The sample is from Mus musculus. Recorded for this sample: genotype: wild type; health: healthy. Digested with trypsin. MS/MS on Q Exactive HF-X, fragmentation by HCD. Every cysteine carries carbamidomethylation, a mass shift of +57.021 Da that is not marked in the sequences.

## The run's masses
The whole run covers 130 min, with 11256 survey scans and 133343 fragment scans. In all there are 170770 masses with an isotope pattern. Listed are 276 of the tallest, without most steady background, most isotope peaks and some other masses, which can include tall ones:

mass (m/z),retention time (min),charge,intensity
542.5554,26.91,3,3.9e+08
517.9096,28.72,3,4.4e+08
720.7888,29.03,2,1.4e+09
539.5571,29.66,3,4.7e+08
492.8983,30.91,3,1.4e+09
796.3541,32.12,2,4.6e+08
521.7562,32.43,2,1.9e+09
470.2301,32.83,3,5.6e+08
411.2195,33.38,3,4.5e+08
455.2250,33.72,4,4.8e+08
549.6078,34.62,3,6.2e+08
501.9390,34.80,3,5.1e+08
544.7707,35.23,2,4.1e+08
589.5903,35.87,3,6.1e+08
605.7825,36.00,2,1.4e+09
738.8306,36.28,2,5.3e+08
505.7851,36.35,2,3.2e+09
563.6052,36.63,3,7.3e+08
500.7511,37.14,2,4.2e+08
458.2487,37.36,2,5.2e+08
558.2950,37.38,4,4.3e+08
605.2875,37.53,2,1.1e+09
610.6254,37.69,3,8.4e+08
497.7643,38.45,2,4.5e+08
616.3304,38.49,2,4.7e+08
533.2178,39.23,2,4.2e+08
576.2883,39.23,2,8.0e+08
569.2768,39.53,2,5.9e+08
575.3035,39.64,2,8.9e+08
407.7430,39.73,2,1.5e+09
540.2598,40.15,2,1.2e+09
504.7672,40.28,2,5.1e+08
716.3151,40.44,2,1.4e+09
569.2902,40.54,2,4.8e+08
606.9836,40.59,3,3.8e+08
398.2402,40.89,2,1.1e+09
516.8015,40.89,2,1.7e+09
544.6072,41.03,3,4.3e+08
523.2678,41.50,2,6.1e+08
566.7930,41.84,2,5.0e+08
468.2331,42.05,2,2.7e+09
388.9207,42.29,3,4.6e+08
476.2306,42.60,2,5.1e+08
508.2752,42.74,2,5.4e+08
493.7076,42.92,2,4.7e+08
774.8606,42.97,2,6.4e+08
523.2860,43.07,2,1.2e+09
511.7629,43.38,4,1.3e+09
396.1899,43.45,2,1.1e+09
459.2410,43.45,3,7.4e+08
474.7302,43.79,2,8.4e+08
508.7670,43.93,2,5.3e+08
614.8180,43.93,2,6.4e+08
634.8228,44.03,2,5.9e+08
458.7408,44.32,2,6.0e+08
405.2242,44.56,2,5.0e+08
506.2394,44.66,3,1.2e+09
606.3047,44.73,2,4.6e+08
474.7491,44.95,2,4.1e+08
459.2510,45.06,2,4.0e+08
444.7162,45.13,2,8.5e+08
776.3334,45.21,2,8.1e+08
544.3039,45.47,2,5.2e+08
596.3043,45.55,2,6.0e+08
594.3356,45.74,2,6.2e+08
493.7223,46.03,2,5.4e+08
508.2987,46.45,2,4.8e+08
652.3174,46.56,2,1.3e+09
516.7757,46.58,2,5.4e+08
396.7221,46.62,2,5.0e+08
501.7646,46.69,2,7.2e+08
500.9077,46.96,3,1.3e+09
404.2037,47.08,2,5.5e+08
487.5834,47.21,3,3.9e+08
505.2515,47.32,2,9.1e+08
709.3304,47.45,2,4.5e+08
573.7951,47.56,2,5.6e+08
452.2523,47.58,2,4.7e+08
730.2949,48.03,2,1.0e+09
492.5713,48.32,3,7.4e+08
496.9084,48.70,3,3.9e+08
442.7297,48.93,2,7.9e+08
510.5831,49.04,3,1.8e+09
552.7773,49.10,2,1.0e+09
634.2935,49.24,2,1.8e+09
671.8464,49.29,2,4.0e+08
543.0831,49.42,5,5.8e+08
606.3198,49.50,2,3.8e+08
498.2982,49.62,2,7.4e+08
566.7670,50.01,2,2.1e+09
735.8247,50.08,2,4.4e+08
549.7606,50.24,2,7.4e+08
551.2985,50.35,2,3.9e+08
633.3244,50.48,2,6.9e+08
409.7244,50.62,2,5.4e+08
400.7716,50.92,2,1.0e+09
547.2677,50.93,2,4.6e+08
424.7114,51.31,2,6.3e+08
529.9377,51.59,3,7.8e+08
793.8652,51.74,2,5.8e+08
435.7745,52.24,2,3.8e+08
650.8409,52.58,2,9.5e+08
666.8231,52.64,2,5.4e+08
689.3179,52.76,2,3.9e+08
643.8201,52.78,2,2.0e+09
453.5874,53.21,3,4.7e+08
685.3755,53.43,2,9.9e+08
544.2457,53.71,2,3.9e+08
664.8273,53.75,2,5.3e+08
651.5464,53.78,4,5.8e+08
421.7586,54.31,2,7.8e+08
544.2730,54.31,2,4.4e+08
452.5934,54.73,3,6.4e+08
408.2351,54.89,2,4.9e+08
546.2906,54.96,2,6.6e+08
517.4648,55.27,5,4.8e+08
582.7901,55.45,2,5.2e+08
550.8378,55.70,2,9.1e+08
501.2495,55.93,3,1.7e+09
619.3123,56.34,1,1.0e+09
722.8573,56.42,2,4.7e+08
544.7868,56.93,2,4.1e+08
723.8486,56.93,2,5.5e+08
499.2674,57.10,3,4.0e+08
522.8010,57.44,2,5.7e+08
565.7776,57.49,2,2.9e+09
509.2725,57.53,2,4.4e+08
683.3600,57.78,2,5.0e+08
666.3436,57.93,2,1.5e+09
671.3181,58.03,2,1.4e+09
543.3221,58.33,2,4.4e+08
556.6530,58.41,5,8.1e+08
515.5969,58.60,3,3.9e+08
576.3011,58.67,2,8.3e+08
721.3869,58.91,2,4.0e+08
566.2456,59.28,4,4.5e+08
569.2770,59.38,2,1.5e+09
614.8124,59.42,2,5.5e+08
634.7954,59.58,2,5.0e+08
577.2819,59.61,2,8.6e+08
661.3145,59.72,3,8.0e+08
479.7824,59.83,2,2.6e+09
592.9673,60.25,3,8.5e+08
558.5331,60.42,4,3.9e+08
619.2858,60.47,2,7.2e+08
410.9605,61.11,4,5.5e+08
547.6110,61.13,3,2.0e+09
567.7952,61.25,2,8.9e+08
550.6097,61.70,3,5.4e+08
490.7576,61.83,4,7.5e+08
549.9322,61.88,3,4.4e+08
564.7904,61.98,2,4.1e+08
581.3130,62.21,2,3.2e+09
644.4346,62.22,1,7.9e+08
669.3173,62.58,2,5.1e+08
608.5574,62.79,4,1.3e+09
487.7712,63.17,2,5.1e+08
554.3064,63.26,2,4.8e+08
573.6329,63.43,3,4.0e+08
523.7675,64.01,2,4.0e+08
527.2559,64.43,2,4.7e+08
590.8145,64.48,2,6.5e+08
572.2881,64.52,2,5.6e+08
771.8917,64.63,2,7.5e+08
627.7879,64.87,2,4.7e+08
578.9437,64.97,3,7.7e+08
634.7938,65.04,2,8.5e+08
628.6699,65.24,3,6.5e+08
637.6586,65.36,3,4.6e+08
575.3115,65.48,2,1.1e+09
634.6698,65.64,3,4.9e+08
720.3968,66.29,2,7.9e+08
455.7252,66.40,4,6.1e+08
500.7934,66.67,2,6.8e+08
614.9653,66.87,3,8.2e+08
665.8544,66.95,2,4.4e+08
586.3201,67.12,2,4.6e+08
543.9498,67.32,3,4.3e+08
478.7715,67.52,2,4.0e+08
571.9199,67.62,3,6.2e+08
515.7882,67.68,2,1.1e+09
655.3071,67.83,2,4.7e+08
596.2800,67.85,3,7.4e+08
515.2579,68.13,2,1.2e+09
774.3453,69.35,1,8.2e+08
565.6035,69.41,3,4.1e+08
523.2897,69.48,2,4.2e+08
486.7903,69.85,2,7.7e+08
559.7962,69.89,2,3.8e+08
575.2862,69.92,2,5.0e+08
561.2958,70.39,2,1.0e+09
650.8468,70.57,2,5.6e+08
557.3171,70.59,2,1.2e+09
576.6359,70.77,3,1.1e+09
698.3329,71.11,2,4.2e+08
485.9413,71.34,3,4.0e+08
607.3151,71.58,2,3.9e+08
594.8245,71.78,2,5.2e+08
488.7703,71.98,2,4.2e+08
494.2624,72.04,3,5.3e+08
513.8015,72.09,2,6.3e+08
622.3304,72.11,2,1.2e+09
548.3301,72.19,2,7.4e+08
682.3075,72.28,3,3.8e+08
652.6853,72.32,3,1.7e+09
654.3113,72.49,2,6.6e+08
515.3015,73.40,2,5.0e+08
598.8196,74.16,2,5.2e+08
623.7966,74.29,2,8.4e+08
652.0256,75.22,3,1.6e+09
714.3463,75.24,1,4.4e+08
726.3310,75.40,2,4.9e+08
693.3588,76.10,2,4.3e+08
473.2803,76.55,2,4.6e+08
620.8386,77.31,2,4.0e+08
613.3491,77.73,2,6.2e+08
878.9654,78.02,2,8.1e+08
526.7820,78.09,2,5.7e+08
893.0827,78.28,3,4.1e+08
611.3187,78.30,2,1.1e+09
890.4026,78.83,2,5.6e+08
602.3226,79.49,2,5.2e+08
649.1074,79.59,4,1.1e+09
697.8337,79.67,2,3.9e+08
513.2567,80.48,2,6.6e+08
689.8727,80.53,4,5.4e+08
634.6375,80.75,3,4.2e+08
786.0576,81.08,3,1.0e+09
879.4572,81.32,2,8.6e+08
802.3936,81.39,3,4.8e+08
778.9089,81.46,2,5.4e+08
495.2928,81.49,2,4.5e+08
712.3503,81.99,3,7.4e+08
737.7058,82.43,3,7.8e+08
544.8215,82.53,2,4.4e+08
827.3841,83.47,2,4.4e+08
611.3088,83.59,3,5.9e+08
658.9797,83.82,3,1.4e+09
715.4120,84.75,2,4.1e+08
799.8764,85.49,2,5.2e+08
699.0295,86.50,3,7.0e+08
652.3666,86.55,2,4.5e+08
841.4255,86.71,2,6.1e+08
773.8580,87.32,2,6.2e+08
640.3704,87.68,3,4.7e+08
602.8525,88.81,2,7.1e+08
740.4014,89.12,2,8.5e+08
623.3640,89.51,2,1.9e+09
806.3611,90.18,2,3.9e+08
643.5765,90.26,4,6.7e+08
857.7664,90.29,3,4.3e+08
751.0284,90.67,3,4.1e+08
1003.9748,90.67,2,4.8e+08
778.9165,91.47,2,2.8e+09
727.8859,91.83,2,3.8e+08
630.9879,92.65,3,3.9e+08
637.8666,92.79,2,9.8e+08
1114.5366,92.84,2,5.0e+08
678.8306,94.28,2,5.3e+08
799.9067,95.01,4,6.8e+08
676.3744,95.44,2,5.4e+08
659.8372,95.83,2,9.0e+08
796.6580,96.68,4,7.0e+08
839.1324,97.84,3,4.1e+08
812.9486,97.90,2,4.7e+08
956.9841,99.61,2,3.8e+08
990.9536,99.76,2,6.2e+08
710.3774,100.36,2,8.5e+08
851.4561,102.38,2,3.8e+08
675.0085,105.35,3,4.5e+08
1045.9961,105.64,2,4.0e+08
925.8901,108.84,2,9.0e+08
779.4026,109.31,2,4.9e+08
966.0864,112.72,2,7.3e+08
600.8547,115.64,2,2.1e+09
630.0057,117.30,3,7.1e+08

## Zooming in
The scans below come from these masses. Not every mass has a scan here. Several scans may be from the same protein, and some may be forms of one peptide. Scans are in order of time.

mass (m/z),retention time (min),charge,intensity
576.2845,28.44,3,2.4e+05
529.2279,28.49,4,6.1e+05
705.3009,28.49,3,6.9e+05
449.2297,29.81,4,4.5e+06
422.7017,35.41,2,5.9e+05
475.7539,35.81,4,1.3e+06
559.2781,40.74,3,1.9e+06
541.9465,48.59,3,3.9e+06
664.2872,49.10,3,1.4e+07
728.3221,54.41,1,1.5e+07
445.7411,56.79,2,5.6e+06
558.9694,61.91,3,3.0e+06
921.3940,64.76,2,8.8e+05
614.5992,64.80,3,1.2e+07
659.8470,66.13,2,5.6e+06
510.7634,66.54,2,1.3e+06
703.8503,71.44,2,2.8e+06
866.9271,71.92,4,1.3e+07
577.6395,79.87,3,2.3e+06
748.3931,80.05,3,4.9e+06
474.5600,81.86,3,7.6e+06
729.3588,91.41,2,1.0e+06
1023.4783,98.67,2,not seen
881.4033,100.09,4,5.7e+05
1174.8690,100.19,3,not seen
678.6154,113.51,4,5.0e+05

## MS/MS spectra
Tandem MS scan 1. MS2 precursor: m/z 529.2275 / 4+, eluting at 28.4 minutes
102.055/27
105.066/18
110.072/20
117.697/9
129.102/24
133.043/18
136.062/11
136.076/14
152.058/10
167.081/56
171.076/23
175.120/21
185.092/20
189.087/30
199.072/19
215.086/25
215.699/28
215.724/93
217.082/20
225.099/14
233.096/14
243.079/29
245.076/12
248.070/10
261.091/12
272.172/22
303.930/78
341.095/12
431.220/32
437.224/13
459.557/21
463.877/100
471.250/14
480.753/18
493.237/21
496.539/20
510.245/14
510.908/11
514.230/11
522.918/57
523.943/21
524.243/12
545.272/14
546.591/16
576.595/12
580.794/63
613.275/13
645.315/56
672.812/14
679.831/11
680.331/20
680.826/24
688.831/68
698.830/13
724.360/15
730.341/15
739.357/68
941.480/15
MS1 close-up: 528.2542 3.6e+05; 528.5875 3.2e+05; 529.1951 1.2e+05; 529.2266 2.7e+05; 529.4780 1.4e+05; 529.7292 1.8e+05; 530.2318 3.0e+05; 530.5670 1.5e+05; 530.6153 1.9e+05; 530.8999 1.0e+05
Identified fragments: y14++ 739.357 | y13++ 688.831 | y11++ 580.794 | y12++ 645.315 | b2-H2O 243.079 | a1 102.055 | y14+++ 493.237 | y13+++ 459.557 | y1 175.120 | immonium C(cam) 133.043 | y9++ 480.753 | y14-H2O++ 730.341 | y10++ 545.272 | a2 233.096 | b2 261.091 | y13-H2O++ 679.831
Rank 1: EMESCTSEAERDGSGANKR
Match probability: 99%

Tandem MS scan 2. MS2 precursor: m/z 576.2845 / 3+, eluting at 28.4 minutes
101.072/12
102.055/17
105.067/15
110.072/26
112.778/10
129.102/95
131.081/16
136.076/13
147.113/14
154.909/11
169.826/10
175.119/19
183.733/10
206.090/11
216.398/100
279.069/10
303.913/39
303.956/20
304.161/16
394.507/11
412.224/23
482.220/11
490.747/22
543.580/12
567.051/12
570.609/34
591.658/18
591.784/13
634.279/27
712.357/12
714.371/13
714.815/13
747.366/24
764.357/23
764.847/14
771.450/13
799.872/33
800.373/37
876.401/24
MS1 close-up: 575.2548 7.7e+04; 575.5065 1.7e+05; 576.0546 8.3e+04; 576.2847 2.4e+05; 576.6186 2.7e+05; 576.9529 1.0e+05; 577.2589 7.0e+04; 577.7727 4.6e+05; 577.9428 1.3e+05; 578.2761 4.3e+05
Identified fragments: y14++ isotope 800.373 | precursor-NH3+++ 570.609 | y14++ 799.872 | y5 634.279 | immonium H 110.072 | y6 747.366 | y7 876.401 | y13++ 764.357 | b9++ 490.747 | y1 175.119 | immonium E 102.055 | y2 304.161 | y12++ 714.815 | b7 714.371 | b13++ 712.357 | immonium Q 101.072
Rank 1: KAVTEQGHELSNEER
Match probability: 99%

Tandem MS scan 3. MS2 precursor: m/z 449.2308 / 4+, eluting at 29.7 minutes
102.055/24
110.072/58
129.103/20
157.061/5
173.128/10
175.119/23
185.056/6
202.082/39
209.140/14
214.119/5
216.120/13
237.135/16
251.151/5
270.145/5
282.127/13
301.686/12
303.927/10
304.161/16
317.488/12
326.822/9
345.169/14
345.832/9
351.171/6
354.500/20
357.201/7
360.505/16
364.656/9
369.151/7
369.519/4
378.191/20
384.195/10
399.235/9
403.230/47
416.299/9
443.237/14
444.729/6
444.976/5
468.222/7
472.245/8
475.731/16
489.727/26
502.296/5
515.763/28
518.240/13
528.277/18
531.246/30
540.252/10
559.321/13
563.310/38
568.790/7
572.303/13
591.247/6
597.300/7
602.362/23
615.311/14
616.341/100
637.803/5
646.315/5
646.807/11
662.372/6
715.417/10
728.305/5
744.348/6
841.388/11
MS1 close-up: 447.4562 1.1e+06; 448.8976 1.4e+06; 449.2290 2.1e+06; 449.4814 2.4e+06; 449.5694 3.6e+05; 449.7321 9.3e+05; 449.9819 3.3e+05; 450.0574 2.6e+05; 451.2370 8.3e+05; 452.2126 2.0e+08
Identified fragments: y6 616.341 | immonium H 110.072 | y3 403.230 | b9-H2O++ 531.246 | b8++ 489.727 | immonium E 102.055 | y1 175.119 | b2 237.135 | y2 304.161 | b9+++ 360.505 | a2 209.140 | y5 559.321 | b7 841.388 | b12++ 646.807 | b9++ 540.252 | y7 715.417 | b8+++ 326.822 | b6++ 364.656 | b5 591.247 | precursor-H2O++++ 444.729 | b12-H2O++ 637.803 | int(HL) 251.151 | b6 728.305 | int(VGG) 214.119 | y4 502.296 | precursor-NH3++++ 444.976
Rank 1: HVCGHHLHTVGGVVER
Match probability: 99%

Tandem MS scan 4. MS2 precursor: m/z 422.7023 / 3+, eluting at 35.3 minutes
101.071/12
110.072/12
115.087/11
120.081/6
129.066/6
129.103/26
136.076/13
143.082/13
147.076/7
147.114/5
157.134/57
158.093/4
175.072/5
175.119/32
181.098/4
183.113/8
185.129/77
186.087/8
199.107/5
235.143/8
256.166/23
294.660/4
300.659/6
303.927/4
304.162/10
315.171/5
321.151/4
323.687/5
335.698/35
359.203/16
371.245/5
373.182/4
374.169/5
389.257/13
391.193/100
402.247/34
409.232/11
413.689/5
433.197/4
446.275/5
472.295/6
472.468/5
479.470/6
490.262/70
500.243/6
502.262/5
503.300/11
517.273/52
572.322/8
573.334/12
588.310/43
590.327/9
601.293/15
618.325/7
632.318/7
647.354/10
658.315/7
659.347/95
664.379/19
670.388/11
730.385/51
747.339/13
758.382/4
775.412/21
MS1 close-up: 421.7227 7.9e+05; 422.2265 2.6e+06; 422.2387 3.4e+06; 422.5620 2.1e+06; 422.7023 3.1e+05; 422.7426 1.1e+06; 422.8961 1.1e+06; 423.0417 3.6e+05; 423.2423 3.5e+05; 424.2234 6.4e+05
Identified fragments: none
Rank 1: unassigned
Seems to contain ions of: KFIGGSGQVSER/3 at m/z 422.23, with y1 175.119 | y2 304.162 | b3 389.257 | y3 391.193 | b4 446.275 | y4 490.262 | b5 503.300 | b6 590.327 | y5 618.325 | b7 647.354 | b8 775.412

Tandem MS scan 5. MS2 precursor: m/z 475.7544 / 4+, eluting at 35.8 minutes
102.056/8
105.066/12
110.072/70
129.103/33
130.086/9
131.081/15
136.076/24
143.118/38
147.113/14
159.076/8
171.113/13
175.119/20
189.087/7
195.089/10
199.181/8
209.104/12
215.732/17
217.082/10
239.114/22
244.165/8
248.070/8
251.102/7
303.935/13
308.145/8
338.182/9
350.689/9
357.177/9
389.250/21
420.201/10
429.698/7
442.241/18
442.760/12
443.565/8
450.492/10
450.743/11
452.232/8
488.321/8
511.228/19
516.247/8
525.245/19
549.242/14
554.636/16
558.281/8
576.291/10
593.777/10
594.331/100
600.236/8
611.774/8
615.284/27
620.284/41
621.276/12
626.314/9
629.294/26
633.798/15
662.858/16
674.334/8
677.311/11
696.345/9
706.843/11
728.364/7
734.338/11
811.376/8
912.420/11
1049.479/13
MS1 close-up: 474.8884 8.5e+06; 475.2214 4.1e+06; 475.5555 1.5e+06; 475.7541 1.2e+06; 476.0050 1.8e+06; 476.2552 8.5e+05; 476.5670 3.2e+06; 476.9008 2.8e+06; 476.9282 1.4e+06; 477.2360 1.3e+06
Identified fragments: y10++ 594.331 | immonium H 110.072 | immonium Y 136.076 | b2 239.114 | y3 389.250 | y1 175.119 | y11+++ 442.241 | y11++ 662.858 | y14+++ 554.636 | y15++++ isotope 450.743 | b12++ 706.843 | y15++++ 450.492 | b5 576.291 | b6++ 357.177 | b3 338.182 | immonium E 102.056 | y4 488.321 | b5-H2O 558.281
Rank 1: THVTHHPRPEGYVTLR
Match probability: 90%
Probably mixed in: AVAHHTDCTFIR/3 at m/z 476.57, with b2 171.113 | y5 696.345 | y6 811.376 | y7 912.420 | y8 1049.479

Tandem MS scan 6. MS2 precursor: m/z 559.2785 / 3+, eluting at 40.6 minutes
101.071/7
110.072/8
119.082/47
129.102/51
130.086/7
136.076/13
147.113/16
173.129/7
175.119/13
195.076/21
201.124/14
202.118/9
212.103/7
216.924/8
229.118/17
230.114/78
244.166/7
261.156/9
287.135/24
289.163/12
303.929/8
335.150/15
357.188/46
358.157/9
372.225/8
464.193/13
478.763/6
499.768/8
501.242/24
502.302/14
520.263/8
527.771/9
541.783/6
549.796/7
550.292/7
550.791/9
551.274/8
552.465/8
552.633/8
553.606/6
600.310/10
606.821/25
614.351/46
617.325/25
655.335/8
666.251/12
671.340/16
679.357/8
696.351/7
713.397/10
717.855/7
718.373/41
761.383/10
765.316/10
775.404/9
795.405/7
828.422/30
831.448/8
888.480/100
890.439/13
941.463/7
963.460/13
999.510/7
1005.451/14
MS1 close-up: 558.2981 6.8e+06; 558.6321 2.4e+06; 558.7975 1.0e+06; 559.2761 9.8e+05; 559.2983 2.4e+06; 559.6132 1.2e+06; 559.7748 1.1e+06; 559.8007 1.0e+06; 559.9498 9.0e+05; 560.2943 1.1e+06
Identified fragments: b6++ 357.188 | b11++ 606.821 | b12++ 671.340 | y2 335.150 | y3 464.193 | y8 963.460 | y1 175.119 | y5 666.251 | y6 765.316 | b6-NH3 696.351 | b7-NH3 795.405 | precursor-NH3+++ 553.606
Rank 1: RGRVEDVVVSDECR
Match probability: 90%

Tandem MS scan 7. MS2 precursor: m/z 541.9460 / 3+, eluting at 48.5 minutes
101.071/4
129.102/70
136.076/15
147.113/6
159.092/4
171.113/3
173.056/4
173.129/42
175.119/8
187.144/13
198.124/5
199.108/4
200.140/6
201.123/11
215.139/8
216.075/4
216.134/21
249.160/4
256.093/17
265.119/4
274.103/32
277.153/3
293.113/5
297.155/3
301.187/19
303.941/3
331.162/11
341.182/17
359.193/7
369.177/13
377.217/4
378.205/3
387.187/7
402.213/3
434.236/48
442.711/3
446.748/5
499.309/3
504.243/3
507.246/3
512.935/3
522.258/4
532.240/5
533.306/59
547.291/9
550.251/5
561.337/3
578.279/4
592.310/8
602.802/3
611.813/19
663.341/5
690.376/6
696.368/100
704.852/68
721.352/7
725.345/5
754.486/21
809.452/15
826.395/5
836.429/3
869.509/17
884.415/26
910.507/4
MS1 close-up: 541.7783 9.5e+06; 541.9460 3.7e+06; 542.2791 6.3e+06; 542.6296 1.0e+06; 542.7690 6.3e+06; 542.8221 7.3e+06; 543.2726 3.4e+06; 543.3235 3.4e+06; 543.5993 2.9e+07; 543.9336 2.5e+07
Identified fragments: y11++ 704.852 | b2 216.134 | y10++ 611.813 | immonium Y 136.076 | y9++ 547.291 | y1 175.119 | b2-H2O 198.124 | b2-NH3 199.108 | immonium Q 101.071 | immonium W 159.092 | b3 402.213 | y12+++ 512.935 | y10-H2O++ 602.802
Rank 1: SKWEQAGYTELRR
Match probability: 75%
Probably mixed in: GDTLYVGTTR/2 at m/z 541.78, with b2 173.056 | b3 274.103 | y3 377.217 | b4 387.187 | y4 434.236 | y5 533.306 | b5 550.251 | y6 696.368 | y7 809.452

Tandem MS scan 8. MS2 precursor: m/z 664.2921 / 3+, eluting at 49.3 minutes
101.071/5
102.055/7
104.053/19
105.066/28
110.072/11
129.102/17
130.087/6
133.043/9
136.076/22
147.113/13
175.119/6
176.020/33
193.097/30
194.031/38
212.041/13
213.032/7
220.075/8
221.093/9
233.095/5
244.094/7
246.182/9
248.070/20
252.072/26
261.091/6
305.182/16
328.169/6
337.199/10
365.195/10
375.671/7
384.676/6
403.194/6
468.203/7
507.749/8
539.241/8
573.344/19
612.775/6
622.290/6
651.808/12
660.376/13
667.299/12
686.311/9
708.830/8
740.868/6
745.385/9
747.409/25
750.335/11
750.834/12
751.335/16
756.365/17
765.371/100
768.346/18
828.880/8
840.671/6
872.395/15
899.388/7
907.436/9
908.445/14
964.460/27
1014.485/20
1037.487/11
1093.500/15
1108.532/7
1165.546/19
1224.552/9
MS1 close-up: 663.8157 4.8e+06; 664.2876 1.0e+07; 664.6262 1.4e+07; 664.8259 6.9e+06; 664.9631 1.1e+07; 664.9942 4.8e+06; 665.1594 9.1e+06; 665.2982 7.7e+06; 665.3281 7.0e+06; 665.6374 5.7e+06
Identified fragments: immonium Y 136.076 | b2 248.070 | y1-H2O 129.102 | y14++ isotope 751.335 | y3 305.182 | y17++ 872.395 | y1 147.113 | y6-NH3 667.299 | y14++ 750.834 | immonium H 110.072 | y13++ 686.311 | y12 1224.552 | immonium C(cam) 133.043 | a2 220.075 | y16++ 828.880 | immonium E 102.055 | y1-NH3 130.087 | y12++ 612.775
Rank 1: SCSGVEFSTSGHAYTDTGK
Match probability: 90%

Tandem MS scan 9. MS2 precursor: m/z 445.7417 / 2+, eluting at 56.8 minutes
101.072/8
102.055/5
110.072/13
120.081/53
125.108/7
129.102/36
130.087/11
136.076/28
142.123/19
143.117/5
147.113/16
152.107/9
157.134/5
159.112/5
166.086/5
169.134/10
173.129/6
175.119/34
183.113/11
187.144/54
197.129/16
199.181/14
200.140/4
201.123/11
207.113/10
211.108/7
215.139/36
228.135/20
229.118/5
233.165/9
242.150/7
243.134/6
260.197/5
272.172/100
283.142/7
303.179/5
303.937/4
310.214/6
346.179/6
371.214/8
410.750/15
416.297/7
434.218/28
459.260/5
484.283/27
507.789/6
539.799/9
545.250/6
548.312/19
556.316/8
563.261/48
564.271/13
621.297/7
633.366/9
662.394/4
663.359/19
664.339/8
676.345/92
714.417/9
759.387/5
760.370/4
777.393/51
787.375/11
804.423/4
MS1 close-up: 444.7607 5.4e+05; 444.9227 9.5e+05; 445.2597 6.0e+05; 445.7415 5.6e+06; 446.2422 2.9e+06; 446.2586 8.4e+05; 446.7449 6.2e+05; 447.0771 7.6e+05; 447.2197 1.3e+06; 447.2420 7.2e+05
Identified fragments: y5 676.345 | a2 187.144 | y6 777.393 | y4 563.261 | b2 215.139 | y1 175.119 | y3 434.218 | b2-H2O 197.129 | immonium Q 101.072 | y4-H2O 545.250 | b3-H2O 310.214 | y6-H2O 759.387 | y2 303.179 | immonium E 102.055 | y6-NH3 760.370
Rank 1: LTLEMQR
Match probability: 98%

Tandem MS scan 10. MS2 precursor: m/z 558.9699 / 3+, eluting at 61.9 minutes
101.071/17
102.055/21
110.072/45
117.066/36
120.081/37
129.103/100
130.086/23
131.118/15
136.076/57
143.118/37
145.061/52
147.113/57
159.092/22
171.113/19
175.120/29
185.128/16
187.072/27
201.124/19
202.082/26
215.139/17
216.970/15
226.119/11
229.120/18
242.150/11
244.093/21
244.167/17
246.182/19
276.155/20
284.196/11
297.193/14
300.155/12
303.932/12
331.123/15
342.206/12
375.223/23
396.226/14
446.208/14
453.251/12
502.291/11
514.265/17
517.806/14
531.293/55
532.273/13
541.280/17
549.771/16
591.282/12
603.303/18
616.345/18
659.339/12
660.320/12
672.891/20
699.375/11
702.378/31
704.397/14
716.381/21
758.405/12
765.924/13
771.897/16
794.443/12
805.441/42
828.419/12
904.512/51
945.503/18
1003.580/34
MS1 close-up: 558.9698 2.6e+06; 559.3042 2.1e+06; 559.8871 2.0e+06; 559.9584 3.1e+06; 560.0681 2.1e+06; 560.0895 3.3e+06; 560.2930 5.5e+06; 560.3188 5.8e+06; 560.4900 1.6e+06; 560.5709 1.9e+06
Identified fragments: y1-H2O 129.103 | y1 147.113 | b2 145.061 | y8 904.512 | y7 805.441 | a2 117.066 | y9 1003.580 | b3 202.082 | y1-NH3 130.086 | y3 375.223 | int(GGE) 244.093 | immonium E 102.055 | y12++ 672.891 | y2 246.182 | y11++ 616.345 | b4 331.123 | y6 704.397 | y14++ 765.924 | int(GEL) 300.155 | y15++ 794.443 | int(LDI) 342.206 | y9++ 502.291
Rank 1: SGGELDIVVTSNKEVK
Match probability: 99%

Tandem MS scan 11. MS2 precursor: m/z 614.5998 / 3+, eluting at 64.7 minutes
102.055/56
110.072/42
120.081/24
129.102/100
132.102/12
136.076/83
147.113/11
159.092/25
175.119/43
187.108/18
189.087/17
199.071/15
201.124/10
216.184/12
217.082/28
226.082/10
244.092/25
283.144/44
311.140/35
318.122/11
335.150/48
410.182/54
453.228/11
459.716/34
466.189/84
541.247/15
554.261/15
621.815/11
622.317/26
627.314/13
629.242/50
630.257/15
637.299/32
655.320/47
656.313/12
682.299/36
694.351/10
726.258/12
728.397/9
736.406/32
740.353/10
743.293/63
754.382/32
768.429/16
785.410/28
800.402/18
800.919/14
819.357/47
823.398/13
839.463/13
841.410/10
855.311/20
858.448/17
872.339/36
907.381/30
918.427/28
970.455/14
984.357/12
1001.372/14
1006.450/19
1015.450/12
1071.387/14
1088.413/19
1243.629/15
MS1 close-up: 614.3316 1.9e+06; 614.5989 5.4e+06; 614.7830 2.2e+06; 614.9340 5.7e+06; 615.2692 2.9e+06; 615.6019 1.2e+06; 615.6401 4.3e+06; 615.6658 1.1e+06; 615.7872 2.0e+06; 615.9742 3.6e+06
Identified fragments: y3 466.189 | immonium Y 136.076 | y5 743.293 | immonium E 102.055 | y4 629.242 | y2 335.150 | b5 655.320 | y1 175.119 | y6 872.339 | b5-H2O 637.299 | b6 754.382 | int(SE) 217.082 | int(EN) 244.092 | immonium F 120.081 | y6-NH3 855.311 | y8 1088.413 | int(VS) 187.108 | int(SE-CO) 189.087 | int(SE-H2O) 199.071 | b9-H2O++ 541.247 | b4 554.261 | y8-NH3 1071.387 | b8 970.455 | y7 1001.372 | a5 627.314 | b7-H2O 823.398 | y5-NH3 726.258 | y7-NH3 984.357 | y2-NH3 318.122 | int(EN-H2O) 226.082 | b7 841.410 | int(TV) 201.124
Rank 1: KFDYTVSEENYMCR
Match probability: 99%
Probably mixed in: FYVHNDMFR/2 at m/z 614.78, with b2 311.140 | y3 453.228 | y5 682.299 | y6 819.357 | b7 907.381 | y7 918.427

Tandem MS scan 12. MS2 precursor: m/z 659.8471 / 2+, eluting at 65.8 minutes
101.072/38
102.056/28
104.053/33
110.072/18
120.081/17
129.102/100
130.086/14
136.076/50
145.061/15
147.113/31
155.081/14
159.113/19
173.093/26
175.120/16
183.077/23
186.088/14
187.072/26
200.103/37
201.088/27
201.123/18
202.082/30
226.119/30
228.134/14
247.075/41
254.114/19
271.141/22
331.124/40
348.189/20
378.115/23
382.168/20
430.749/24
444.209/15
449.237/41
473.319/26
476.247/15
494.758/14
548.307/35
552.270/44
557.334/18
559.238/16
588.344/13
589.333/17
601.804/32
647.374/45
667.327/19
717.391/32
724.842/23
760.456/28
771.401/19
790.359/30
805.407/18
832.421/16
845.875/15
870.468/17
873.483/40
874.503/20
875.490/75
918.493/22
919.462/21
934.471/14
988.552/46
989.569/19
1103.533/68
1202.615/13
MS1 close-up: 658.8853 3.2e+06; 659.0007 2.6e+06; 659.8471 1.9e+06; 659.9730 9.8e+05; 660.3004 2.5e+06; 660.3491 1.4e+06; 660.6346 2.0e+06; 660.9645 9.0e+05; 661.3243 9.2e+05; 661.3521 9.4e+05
Against scan 10, this peptide measures about 356.21 Da lighter. The peaks in common include that scan's b2, b3, b4 and y1. Moved by the same mass: scan 10's y6 to 348.189 (y3 here), y7 to 449.237 (y4 here), y8 to 548.307 (y5 here), y9 to 647.374 (y6 here).
Identified fragments: y1-H2O 129.102 | y8 875.490 | y6 647.374 | y4 449.237 | b4 331.124 | y5 548.307 | y1 147.113 | b3 202.082 | y7 760.456 | immonium E 102.056 | y3 348.189 | b8 771.401 | b9 870.468 | b6 559.238 | b2 145.061 | b5 444.209 | y1-NH3 130.086
Rank 1: SGGELDIVVTSNK
Match probability: 99%
Probably mixed in: EAAQMDMVNDGVEDLRGK/3 at m/z 659.98, with b2 201.088 | y4 473.319 | y5 588.344 | y6 717.391 | y8 873.483

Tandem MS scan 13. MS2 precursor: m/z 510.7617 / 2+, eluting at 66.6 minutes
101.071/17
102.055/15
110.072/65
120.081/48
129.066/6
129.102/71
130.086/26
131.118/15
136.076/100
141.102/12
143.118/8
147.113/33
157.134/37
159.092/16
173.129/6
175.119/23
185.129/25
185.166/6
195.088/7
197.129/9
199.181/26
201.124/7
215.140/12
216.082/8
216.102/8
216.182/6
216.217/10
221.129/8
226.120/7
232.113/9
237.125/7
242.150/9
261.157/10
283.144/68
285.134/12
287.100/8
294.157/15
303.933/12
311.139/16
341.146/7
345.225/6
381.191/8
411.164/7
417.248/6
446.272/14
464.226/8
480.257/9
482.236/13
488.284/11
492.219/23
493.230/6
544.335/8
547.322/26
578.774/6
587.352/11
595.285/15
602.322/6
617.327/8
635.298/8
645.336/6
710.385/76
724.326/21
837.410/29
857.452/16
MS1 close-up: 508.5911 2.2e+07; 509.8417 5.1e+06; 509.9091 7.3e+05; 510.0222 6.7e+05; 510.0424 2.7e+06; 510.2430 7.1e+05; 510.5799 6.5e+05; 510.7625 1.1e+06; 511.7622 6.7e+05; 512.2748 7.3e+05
Identified fragments: immonium Y 136.076 | y6 710.385 | a2 283.144 | immonium F 120.081 | y5 547.322 | y1 175.119 | y7 857.452 | b2 311.139 | y4 446.272
Rank 1: YFYTALSR
Match probability: 99%

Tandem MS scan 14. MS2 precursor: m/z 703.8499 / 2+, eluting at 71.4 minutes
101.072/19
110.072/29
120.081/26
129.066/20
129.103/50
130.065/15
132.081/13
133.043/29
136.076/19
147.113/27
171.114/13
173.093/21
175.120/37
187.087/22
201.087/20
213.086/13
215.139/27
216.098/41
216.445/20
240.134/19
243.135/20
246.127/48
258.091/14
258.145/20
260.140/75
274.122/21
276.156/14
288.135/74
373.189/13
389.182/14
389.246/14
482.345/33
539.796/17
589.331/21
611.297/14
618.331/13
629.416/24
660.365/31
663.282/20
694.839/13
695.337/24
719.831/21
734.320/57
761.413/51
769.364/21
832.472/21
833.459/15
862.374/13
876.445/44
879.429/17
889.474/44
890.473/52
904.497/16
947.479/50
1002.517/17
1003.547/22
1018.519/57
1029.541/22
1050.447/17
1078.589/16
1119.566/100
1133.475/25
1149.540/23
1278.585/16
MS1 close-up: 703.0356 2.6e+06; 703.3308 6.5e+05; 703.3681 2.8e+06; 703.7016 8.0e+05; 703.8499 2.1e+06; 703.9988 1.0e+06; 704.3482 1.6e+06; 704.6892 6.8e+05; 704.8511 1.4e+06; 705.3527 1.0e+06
Identified fragments: y11 1119.566 | a2 260.140 | b2 288.135 | y10 1018.519 | y7 761.413 | y9 947.479 | y8 876.445 | y1 175.120 | y6 660.365 | precursor-NH3++ 695.337 | y5 589.331 | b3 389.182 | y3 389.246 | precursor-H2O++ 694.839
Rank 1: TWTAADTAAEITR
Match probability: 99%

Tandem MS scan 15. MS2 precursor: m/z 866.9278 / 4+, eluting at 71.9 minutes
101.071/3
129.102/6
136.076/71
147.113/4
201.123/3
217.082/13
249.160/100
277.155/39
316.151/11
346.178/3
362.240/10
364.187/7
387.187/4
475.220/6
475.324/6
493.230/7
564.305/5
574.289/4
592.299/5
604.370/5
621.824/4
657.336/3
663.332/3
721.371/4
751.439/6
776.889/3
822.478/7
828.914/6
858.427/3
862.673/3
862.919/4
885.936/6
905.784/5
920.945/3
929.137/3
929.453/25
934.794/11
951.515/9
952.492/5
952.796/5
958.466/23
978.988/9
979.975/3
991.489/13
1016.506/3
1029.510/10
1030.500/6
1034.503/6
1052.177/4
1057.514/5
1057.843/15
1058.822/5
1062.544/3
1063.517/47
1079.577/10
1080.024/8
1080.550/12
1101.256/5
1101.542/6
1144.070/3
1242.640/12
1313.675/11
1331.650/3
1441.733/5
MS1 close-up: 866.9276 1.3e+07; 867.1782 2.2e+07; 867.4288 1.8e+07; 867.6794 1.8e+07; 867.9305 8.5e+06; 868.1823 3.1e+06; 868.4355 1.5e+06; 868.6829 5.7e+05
Identified fragments: a2 249.160 | immonium Y 136.076 | y29+++ 1063.517 | b2 277.155 | y16++ 929.453 | y26+++ 958.466 | y27+++ 991.489 | int(SE) 217.082 | y10 1242.640 | int(SEV) 316.151 | y25+++ 934.794 | y11 1313.675 | y9 1079.577 | y3 362.240 | y18++ 1029.510 | y8 951.515 | y17++ 978.988 | y19++ 1080.024 | b3 364.187 | b4 493.230 | y7 822.478 | y4 475.324 | b4-H2O 475.220 | y6 751.439 | y28+++ 1034.503 | y1-H2O 129.102 | y15++ 885.936 | y14++ 828.914 | b5 592.299 | y5 604.370 | y24+++ 905.784 | y12 1441.733 | a5 564.305 | int(SEVA) 387.187 | precursor-NH3++++ isotope 862.919 | b5-H2O 574.289 | y10++ 621.824 | y12++ 721.371 | y1 147.113 | y11++ 657.336 | y16-NH3++ 920.945 | immonium Q 101.071 | y20++ 1144.070 | int(LS) 201.123 | y9-NH3 1062.544 | y13-NH3++ 776.889 | b6 663.332 | b3-H2O 346.178 | precursor-NH3++++ 862.673
Rank 1: YLSEVASGENKQTTVSNSQQAYQEAFEISKK
Match probability: 99%

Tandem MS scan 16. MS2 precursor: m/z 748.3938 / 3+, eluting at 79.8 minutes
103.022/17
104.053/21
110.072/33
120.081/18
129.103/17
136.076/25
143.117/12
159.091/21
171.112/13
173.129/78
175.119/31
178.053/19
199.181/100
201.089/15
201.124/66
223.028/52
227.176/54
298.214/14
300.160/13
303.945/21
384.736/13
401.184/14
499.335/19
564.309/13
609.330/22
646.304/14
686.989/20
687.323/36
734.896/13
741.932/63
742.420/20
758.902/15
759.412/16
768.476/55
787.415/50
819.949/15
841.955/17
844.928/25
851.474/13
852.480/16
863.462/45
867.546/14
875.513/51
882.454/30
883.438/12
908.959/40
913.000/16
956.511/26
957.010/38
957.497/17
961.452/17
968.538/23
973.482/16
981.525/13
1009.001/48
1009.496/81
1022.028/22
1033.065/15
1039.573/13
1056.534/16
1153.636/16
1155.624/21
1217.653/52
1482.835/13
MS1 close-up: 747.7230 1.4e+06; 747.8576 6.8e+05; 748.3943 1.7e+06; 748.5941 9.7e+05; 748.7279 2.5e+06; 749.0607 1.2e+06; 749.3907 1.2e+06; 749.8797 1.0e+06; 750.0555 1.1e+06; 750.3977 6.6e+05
Identified fragments: a2 173.129 | b2 201.124 | y7 768.476 | y17++ 863.462 | y19++ isotope 957.010 | y1 175.119 | y19++ 956.511 | y20++ 1022.028 | immonium M 104.053 | y4 499.335 | b10-H2O 973.482 | y18++ 913.000 | y11 1153.636 | y16++ 819.949 | b4-H2O 401.184 | y8 867.546 | y14++ 734.896 | y7++ 384.736 | y10 1039.573
Rank 1: SLMSVSGIESVNGDVPATPVKR
Match probability: 99%

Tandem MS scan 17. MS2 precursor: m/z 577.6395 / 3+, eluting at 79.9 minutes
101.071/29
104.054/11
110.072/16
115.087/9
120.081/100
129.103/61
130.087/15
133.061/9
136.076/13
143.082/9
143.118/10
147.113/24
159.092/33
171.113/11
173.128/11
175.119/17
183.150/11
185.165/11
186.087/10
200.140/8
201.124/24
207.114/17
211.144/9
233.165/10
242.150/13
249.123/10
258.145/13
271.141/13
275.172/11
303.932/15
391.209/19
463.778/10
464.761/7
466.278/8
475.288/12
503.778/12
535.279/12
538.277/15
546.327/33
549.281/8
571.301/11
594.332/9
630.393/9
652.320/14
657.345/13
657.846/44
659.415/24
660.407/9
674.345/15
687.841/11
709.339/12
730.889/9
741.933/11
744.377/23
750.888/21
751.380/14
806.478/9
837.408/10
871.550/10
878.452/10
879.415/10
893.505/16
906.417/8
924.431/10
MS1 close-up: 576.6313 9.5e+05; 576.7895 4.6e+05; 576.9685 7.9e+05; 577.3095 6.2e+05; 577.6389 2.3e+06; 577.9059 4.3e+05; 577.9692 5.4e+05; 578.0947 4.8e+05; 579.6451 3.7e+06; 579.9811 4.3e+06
Identified fragments: immonium Q 101.071 | y1 175.119 | y13++ 674.345 | b3 271.141 | immonium M 104.054 | y12++ 594.332 | y5 630.393 | y14++ 730.889 | b2 143.082 | a2 115.087 | y3-NH3++ 200.140
Rank 1: AAQLCGAGMAAVVDKIR
Match probability: 90%
Probably mixed in: RAYFNGQSFIASIQK/3 at m/z 577.31, with y1 147.113 | y2 275.172 | b3 391.209 | y4 475.288 | b4 538.277 | y5 546.327 | b5 652.320 | b6 709.339 | y7 806.478 | y8 893.505 | b8 924.431

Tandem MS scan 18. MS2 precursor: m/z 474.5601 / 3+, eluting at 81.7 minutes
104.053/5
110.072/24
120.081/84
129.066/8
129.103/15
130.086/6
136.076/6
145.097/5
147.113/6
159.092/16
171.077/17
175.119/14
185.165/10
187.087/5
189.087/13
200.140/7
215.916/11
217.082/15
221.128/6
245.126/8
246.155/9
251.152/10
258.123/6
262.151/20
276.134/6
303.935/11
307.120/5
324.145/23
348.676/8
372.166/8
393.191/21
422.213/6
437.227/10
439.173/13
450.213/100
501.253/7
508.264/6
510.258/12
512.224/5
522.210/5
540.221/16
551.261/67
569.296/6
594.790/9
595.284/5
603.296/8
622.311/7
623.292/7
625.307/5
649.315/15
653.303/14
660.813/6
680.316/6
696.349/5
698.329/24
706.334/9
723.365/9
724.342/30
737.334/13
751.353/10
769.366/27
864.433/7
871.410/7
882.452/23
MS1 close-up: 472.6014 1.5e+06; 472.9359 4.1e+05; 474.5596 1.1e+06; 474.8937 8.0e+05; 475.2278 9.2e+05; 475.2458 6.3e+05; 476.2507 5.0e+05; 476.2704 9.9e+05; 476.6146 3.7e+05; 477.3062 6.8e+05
Identified fragments: y4 450.213 | immonium F 120.081 | y5 551.261 | b6 724.342 | y7 769.366 | y6 698.329 | immonium H 110.072 | y8 882.452 | int(WH) 324.145 | y3 393.191 | y2 262.151 | immonium W 159.092 | b4 540.221 | b2 217.082 | b5 653.303 | y1 175.119 | a2 189.087 | int(DWH) 439.173 | y9++ 510.258 | int(HL) 251.152 | y7-H2O 751.353 | int(WHL) 437.227 | y10-NH3++ 594.790 | b6-H2O 706.334 | y2-NH3 245.126 | y10++ 603.296 | y9-H2O++ 501.253 | b7 871.410 | y8-H2O 864.433 | y5++ 276.134 | y6-H2O 680.316 | int(WHLA) 508.264 | y11++ 660.813 | a5 625.307 | a4 512.224 | immonium M 104.053 | b4-H2O 522.210 | a6 696.349
Rank 1: TDWHLAFTGMSR
Match probability: 99%

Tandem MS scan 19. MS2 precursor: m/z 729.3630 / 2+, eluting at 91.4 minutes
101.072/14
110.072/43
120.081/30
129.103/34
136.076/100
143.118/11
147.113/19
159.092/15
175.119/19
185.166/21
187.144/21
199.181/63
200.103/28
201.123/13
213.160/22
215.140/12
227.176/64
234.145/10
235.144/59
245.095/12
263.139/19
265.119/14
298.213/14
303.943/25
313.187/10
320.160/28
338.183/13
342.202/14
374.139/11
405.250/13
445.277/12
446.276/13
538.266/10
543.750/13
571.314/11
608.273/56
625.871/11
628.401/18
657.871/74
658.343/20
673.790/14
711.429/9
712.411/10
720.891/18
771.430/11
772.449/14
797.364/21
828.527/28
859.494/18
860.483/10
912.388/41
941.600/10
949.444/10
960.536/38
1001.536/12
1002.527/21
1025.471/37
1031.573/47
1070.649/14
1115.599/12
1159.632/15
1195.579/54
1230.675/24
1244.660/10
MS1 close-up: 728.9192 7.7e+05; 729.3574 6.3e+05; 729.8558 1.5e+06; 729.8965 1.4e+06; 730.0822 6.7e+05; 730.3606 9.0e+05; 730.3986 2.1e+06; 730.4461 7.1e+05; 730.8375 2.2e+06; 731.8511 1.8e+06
Identified fragments: immonium Y 136.076 | a2 235.144 | y10 1195.579 | y7 912.388 | y8 1025.471 | b3 320.160 | y6 797.364 | b2 263.139 | y1 175.119 | int(LLD) 342.202 | y2 338.183 | y4 538.266
Rank 1: YVGLLDCVAEYR
Match probability: 90%
Probably mixed in: ILAQATSDLVNAIK/2 at m/z 728.92, with y1 147.113 | b2 227.176 | b3 298.213 | y4 445.277 | y8 859.494 | y9 960.536 | y10 1031.573 | y11 1159.632 | y12 1230.675

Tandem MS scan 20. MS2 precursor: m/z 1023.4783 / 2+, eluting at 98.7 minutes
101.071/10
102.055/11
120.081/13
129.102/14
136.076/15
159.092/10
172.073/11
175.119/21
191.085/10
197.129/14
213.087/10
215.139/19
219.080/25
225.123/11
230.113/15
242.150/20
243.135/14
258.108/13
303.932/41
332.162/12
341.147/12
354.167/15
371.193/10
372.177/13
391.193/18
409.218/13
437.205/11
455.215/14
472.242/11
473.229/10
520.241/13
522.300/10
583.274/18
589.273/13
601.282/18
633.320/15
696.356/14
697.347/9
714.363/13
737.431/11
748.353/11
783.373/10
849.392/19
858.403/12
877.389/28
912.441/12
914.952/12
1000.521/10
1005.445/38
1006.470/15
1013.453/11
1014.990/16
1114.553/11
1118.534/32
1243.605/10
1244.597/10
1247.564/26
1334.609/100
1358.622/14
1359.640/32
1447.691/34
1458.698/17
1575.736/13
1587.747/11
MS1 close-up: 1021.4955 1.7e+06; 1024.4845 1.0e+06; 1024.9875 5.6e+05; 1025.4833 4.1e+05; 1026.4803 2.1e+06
Identified fragments: b2 219.080 | y1 175.119 | y14-NH3++ 849.392 | y11 1358.622 | immonium F 120.081 | b5 589.273 | y3 409.218 | b3 332.162 | y9 1114.553 | y6 737.431 | immonium E 102.055 | a2 191.085 | immonium Q 101.071 | y4 522.300 | y10 1243.605
Rank 1: SMIQEVDEDFDSKLSFR
Match probability: 99%

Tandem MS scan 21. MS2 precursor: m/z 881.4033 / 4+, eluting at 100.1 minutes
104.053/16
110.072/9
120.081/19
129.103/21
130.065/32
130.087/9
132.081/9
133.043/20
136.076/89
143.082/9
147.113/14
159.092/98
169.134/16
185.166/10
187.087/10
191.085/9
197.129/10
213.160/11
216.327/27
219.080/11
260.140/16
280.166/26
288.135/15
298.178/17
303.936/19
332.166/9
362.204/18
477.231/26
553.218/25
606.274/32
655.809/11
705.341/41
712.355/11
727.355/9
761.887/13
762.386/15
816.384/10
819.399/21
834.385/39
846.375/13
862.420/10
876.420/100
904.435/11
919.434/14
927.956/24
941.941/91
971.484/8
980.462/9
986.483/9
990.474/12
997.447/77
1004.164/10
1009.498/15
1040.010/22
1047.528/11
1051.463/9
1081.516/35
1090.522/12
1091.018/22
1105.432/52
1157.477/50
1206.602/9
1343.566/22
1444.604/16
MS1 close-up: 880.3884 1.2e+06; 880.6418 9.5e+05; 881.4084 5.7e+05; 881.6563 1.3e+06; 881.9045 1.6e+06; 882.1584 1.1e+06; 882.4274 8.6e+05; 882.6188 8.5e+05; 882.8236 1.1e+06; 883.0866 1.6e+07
Identified fragments: b14++ 876.420 | immonium W 159.092 | b15++ 941.941 | immonium Y 136.076 | y8 997.447 | y9 1157.477 | y6 705.341 | y7 834.385 | b18-H2O++ 1081.516 | y5 606.274 | int(PVT-H2O) 280.166 | y4 477.231 | b17++ 1040.010 | y10 1343.566 | b18++ isotope 1091.018 | y1-H2O 129.103 | b13++ 819.399 | immonium C(cam) 133.043 | y3 362.204 | int(PVT) 298.178 | y11 1444.604 | int(PV-CO) 169.134 | int(TW-CO) 260.140 | immonium M 104.053 | b12++ isotope 762.386 | int(TW) 288.135 | y1 147.113 | b12++ 761.887 | b18++ 1090.522 | b16++ 990.474 | b10++ 655.809 | b2 219.080 | int(IV) 213.160 | b11++ 712.355 | int(IV-CO) 185.166 | int(PV) 197.129 | immonium H 110.072 | b3 332.166 | y1-NH3 130.087 | b18+++ 727.355 | a2 191.085
Rank 1: SMLLNYQHHWIVDNMPVTWCYEVEDSQK
Match probability: 99%

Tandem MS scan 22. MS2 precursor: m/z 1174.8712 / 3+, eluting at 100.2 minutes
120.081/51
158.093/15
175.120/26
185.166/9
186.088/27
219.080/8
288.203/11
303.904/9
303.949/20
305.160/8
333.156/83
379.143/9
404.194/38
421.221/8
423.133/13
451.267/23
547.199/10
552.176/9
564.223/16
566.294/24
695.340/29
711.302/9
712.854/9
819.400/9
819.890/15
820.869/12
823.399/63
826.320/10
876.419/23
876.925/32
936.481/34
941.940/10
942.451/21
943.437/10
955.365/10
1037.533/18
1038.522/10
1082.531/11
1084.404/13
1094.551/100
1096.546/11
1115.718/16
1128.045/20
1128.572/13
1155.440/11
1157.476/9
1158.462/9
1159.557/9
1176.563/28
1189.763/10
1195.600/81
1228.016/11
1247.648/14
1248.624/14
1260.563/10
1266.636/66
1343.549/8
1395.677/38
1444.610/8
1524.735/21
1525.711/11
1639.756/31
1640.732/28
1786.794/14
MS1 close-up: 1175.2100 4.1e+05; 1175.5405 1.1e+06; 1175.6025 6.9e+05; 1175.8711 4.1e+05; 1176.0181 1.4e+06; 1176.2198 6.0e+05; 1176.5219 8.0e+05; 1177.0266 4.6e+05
Same neutral mass as scan 21, at another charge and at about the same time. Shared peaks include that scan's b2, b13++, b14++, b15++, y9, y10 and y11.
Identified fragments: b14++ isotope 876.925 | y13 1640.732 | b14++ 876.419 | y13++ 820.869 | b15++ 941.940 | y9 1157.476 | b13++ 819.400 | y10 1343.549 | y11 1444.610 | b2 219.080
Rank 1: SMLLNYQHHWIVDNMPVTWCYEVEDSQK
Match probability: 90%
Probably mixed in: NAFACFDEEATGTIQEDYLR/2 at m/z 1175.52, with y1 175.120 | b2 186.088 | y2 288.203 | b3 333.156 | b4 404.194 | y3 451.267 | b5 564.223 | y4 566.294 | y5 695.340 | y6 823.399 | b7 826.320 | y7 936.481 | b8 955.365 | y8 1037.533 | b9 1084.404 | y9 1094.551 | b10 1155.440 | y10 1195.600 | y11 1266.636 | y12 1395.677 | y14 1639.756

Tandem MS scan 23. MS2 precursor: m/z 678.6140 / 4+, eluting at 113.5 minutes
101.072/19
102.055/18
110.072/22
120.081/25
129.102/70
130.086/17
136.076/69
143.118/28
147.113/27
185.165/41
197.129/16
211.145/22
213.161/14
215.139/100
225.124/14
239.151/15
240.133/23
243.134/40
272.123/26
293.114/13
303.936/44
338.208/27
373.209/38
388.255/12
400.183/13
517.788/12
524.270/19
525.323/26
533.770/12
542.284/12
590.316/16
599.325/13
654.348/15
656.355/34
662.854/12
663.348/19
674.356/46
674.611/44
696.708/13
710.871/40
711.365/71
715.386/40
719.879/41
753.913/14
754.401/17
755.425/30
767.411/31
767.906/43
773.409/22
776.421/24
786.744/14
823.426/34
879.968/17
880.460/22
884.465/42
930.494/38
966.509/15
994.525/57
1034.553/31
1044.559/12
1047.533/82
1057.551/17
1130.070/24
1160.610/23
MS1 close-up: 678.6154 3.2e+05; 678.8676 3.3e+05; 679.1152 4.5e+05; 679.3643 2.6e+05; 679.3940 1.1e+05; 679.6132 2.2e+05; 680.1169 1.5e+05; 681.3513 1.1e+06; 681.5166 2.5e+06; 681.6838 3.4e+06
Identified fragments: y8 1047.533 | b12-NH3++ 711.365 | y1-H2O 129.102 | immonium Y 136.076 | precursor-NH3++++ 674.356 | precursor-NH3++++ isotope 674.611 | b13-NH3++ 767.906 | y7 884.465 | b12++ 719.879 | b12-H2O++ 710.871 | y5 656.355 | b13-H2O++ 767.411 | y6 755.425 | y1 147.113 | y4 525.323 | b2-H2O++ 120.081 | b13++ 776.421 | y9 1160.610 | b2-NH3 240.133 | immonium H 110.072 | y8++ 524.270 | a1 101.072 | immonium E 102.055 | y1-NH3 130.086 | b10-NH3++ 590.316 | b2-H2O 239.151 | b11-NH3++ 654.348 | int(YE) 293.114 | y3 388.255 | b11++ 662.854 | b9-NH3++ 533.770
Rank 1: QKVDAYHLQLQNLLYEVMHLQK
Match probability: 99%

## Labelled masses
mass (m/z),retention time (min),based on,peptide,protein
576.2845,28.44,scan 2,KAVTEQGHELSNEER,Ywhab
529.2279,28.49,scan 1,EMESCTSEAERDGSGANKR,Prodh
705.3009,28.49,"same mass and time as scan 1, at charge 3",EMESCTSEAERDGSGANKR,Prodh
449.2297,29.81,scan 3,HVCGHHLHTVGGVVER,Rell1
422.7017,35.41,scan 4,unassigned,-
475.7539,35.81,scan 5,THVTHHPRPEGYVTLR,H2-T3
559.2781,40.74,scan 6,RGRVEDVVVSDECR,Gnpnat1
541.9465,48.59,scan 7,SKWEQAGYTELRR (uncertain),"H2-T3, if the peptide is right"
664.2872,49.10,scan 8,SCSGVEFSTSGHAYTDTGK,Vdac3
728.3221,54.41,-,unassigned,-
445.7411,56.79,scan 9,LTLEMQR,Prodh
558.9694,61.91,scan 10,SGGELDIVVTSNKEVK,Prrc1
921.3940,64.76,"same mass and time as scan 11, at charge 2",KFDYTVSEENYMCR,Gnpnat1
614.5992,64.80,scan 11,KFDYTVSEENYMCR,Gnpnat1
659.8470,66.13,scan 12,SGGELDIVVTSNK,Prrc1
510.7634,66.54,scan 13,YFYTALSR,H2-T3
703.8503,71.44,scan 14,TWTAADTAAEITR,H2-T3
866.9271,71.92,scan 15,YLSEVASGENKQTTVSNSQQAYQEAFEISKK,Ywhab
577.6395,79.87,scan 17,AAQLCGAGMAAVVDKIR,Hk2
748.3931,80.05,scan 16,SLMSVSGIESVNGDVPATPVKR,Rell1
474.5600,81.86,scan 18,TDWHLAFTGMSR,Prrc1
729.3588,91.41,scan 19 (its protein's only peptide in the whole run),YVGLLDCVAEYR,Mgme1 (rests on one peptide)
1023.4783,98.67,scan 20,SMIQEVDEDFDSKLSFR,Efhd2
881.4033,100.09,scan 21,SMLLNYQHHWIVDNMPVTWCYEVEDSQK,Tm9sf2
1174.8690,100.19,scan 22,SMLLNYQHHWIVDNMPVTWCYEVEDSQK,Tm9sf2
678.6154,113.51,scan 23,QKVDAYHLQLQNLLYEVMHLQK,Thoc5

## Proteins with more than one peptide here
- Scans 1 and 9: 2 peptides of Proline dehydrogenase 1, mitochondrial (Prodh, Q9WU79). These scans cover residues 158-176 and 392-398 of its 599 residues.
- Scans 2 and 15: 2 peptides of 14-3-3 protein beta/alpha (Ywhab, Q9CQV8). These scans cover residues 29-43 and 130-160 of its 246 residues.
- Scans 3 and 16: 2 peptides of RELT-like protein 1 (Rell1, Q8K2J7). These scans cover residues 175-190 and 245-266 of its 272 residues.
- Scans 5, 13 and 14: 3 peptides of H-2 class I histocompatibility antigen, TLA(B) alpha chain (H2-T3, P14432). These scans cover residues 33-40, 158-170 and 213-228 of its 384 residues. Scan 7 may belong here too.
- Scans 6 and 11: 2 peptides of Glucosamine 6-phosphate N-acetyltransferase (Gnpnat1, Q9JK38). These scans cover residues 116-129 and 167-180 of its 184 residues.
- Scans 10, 12 and 18: 3 peptides of Protein PRRC1 (Prrc1, Q3UPH1). These scans cover residues 252-267 and 408-419 of its 443 residues.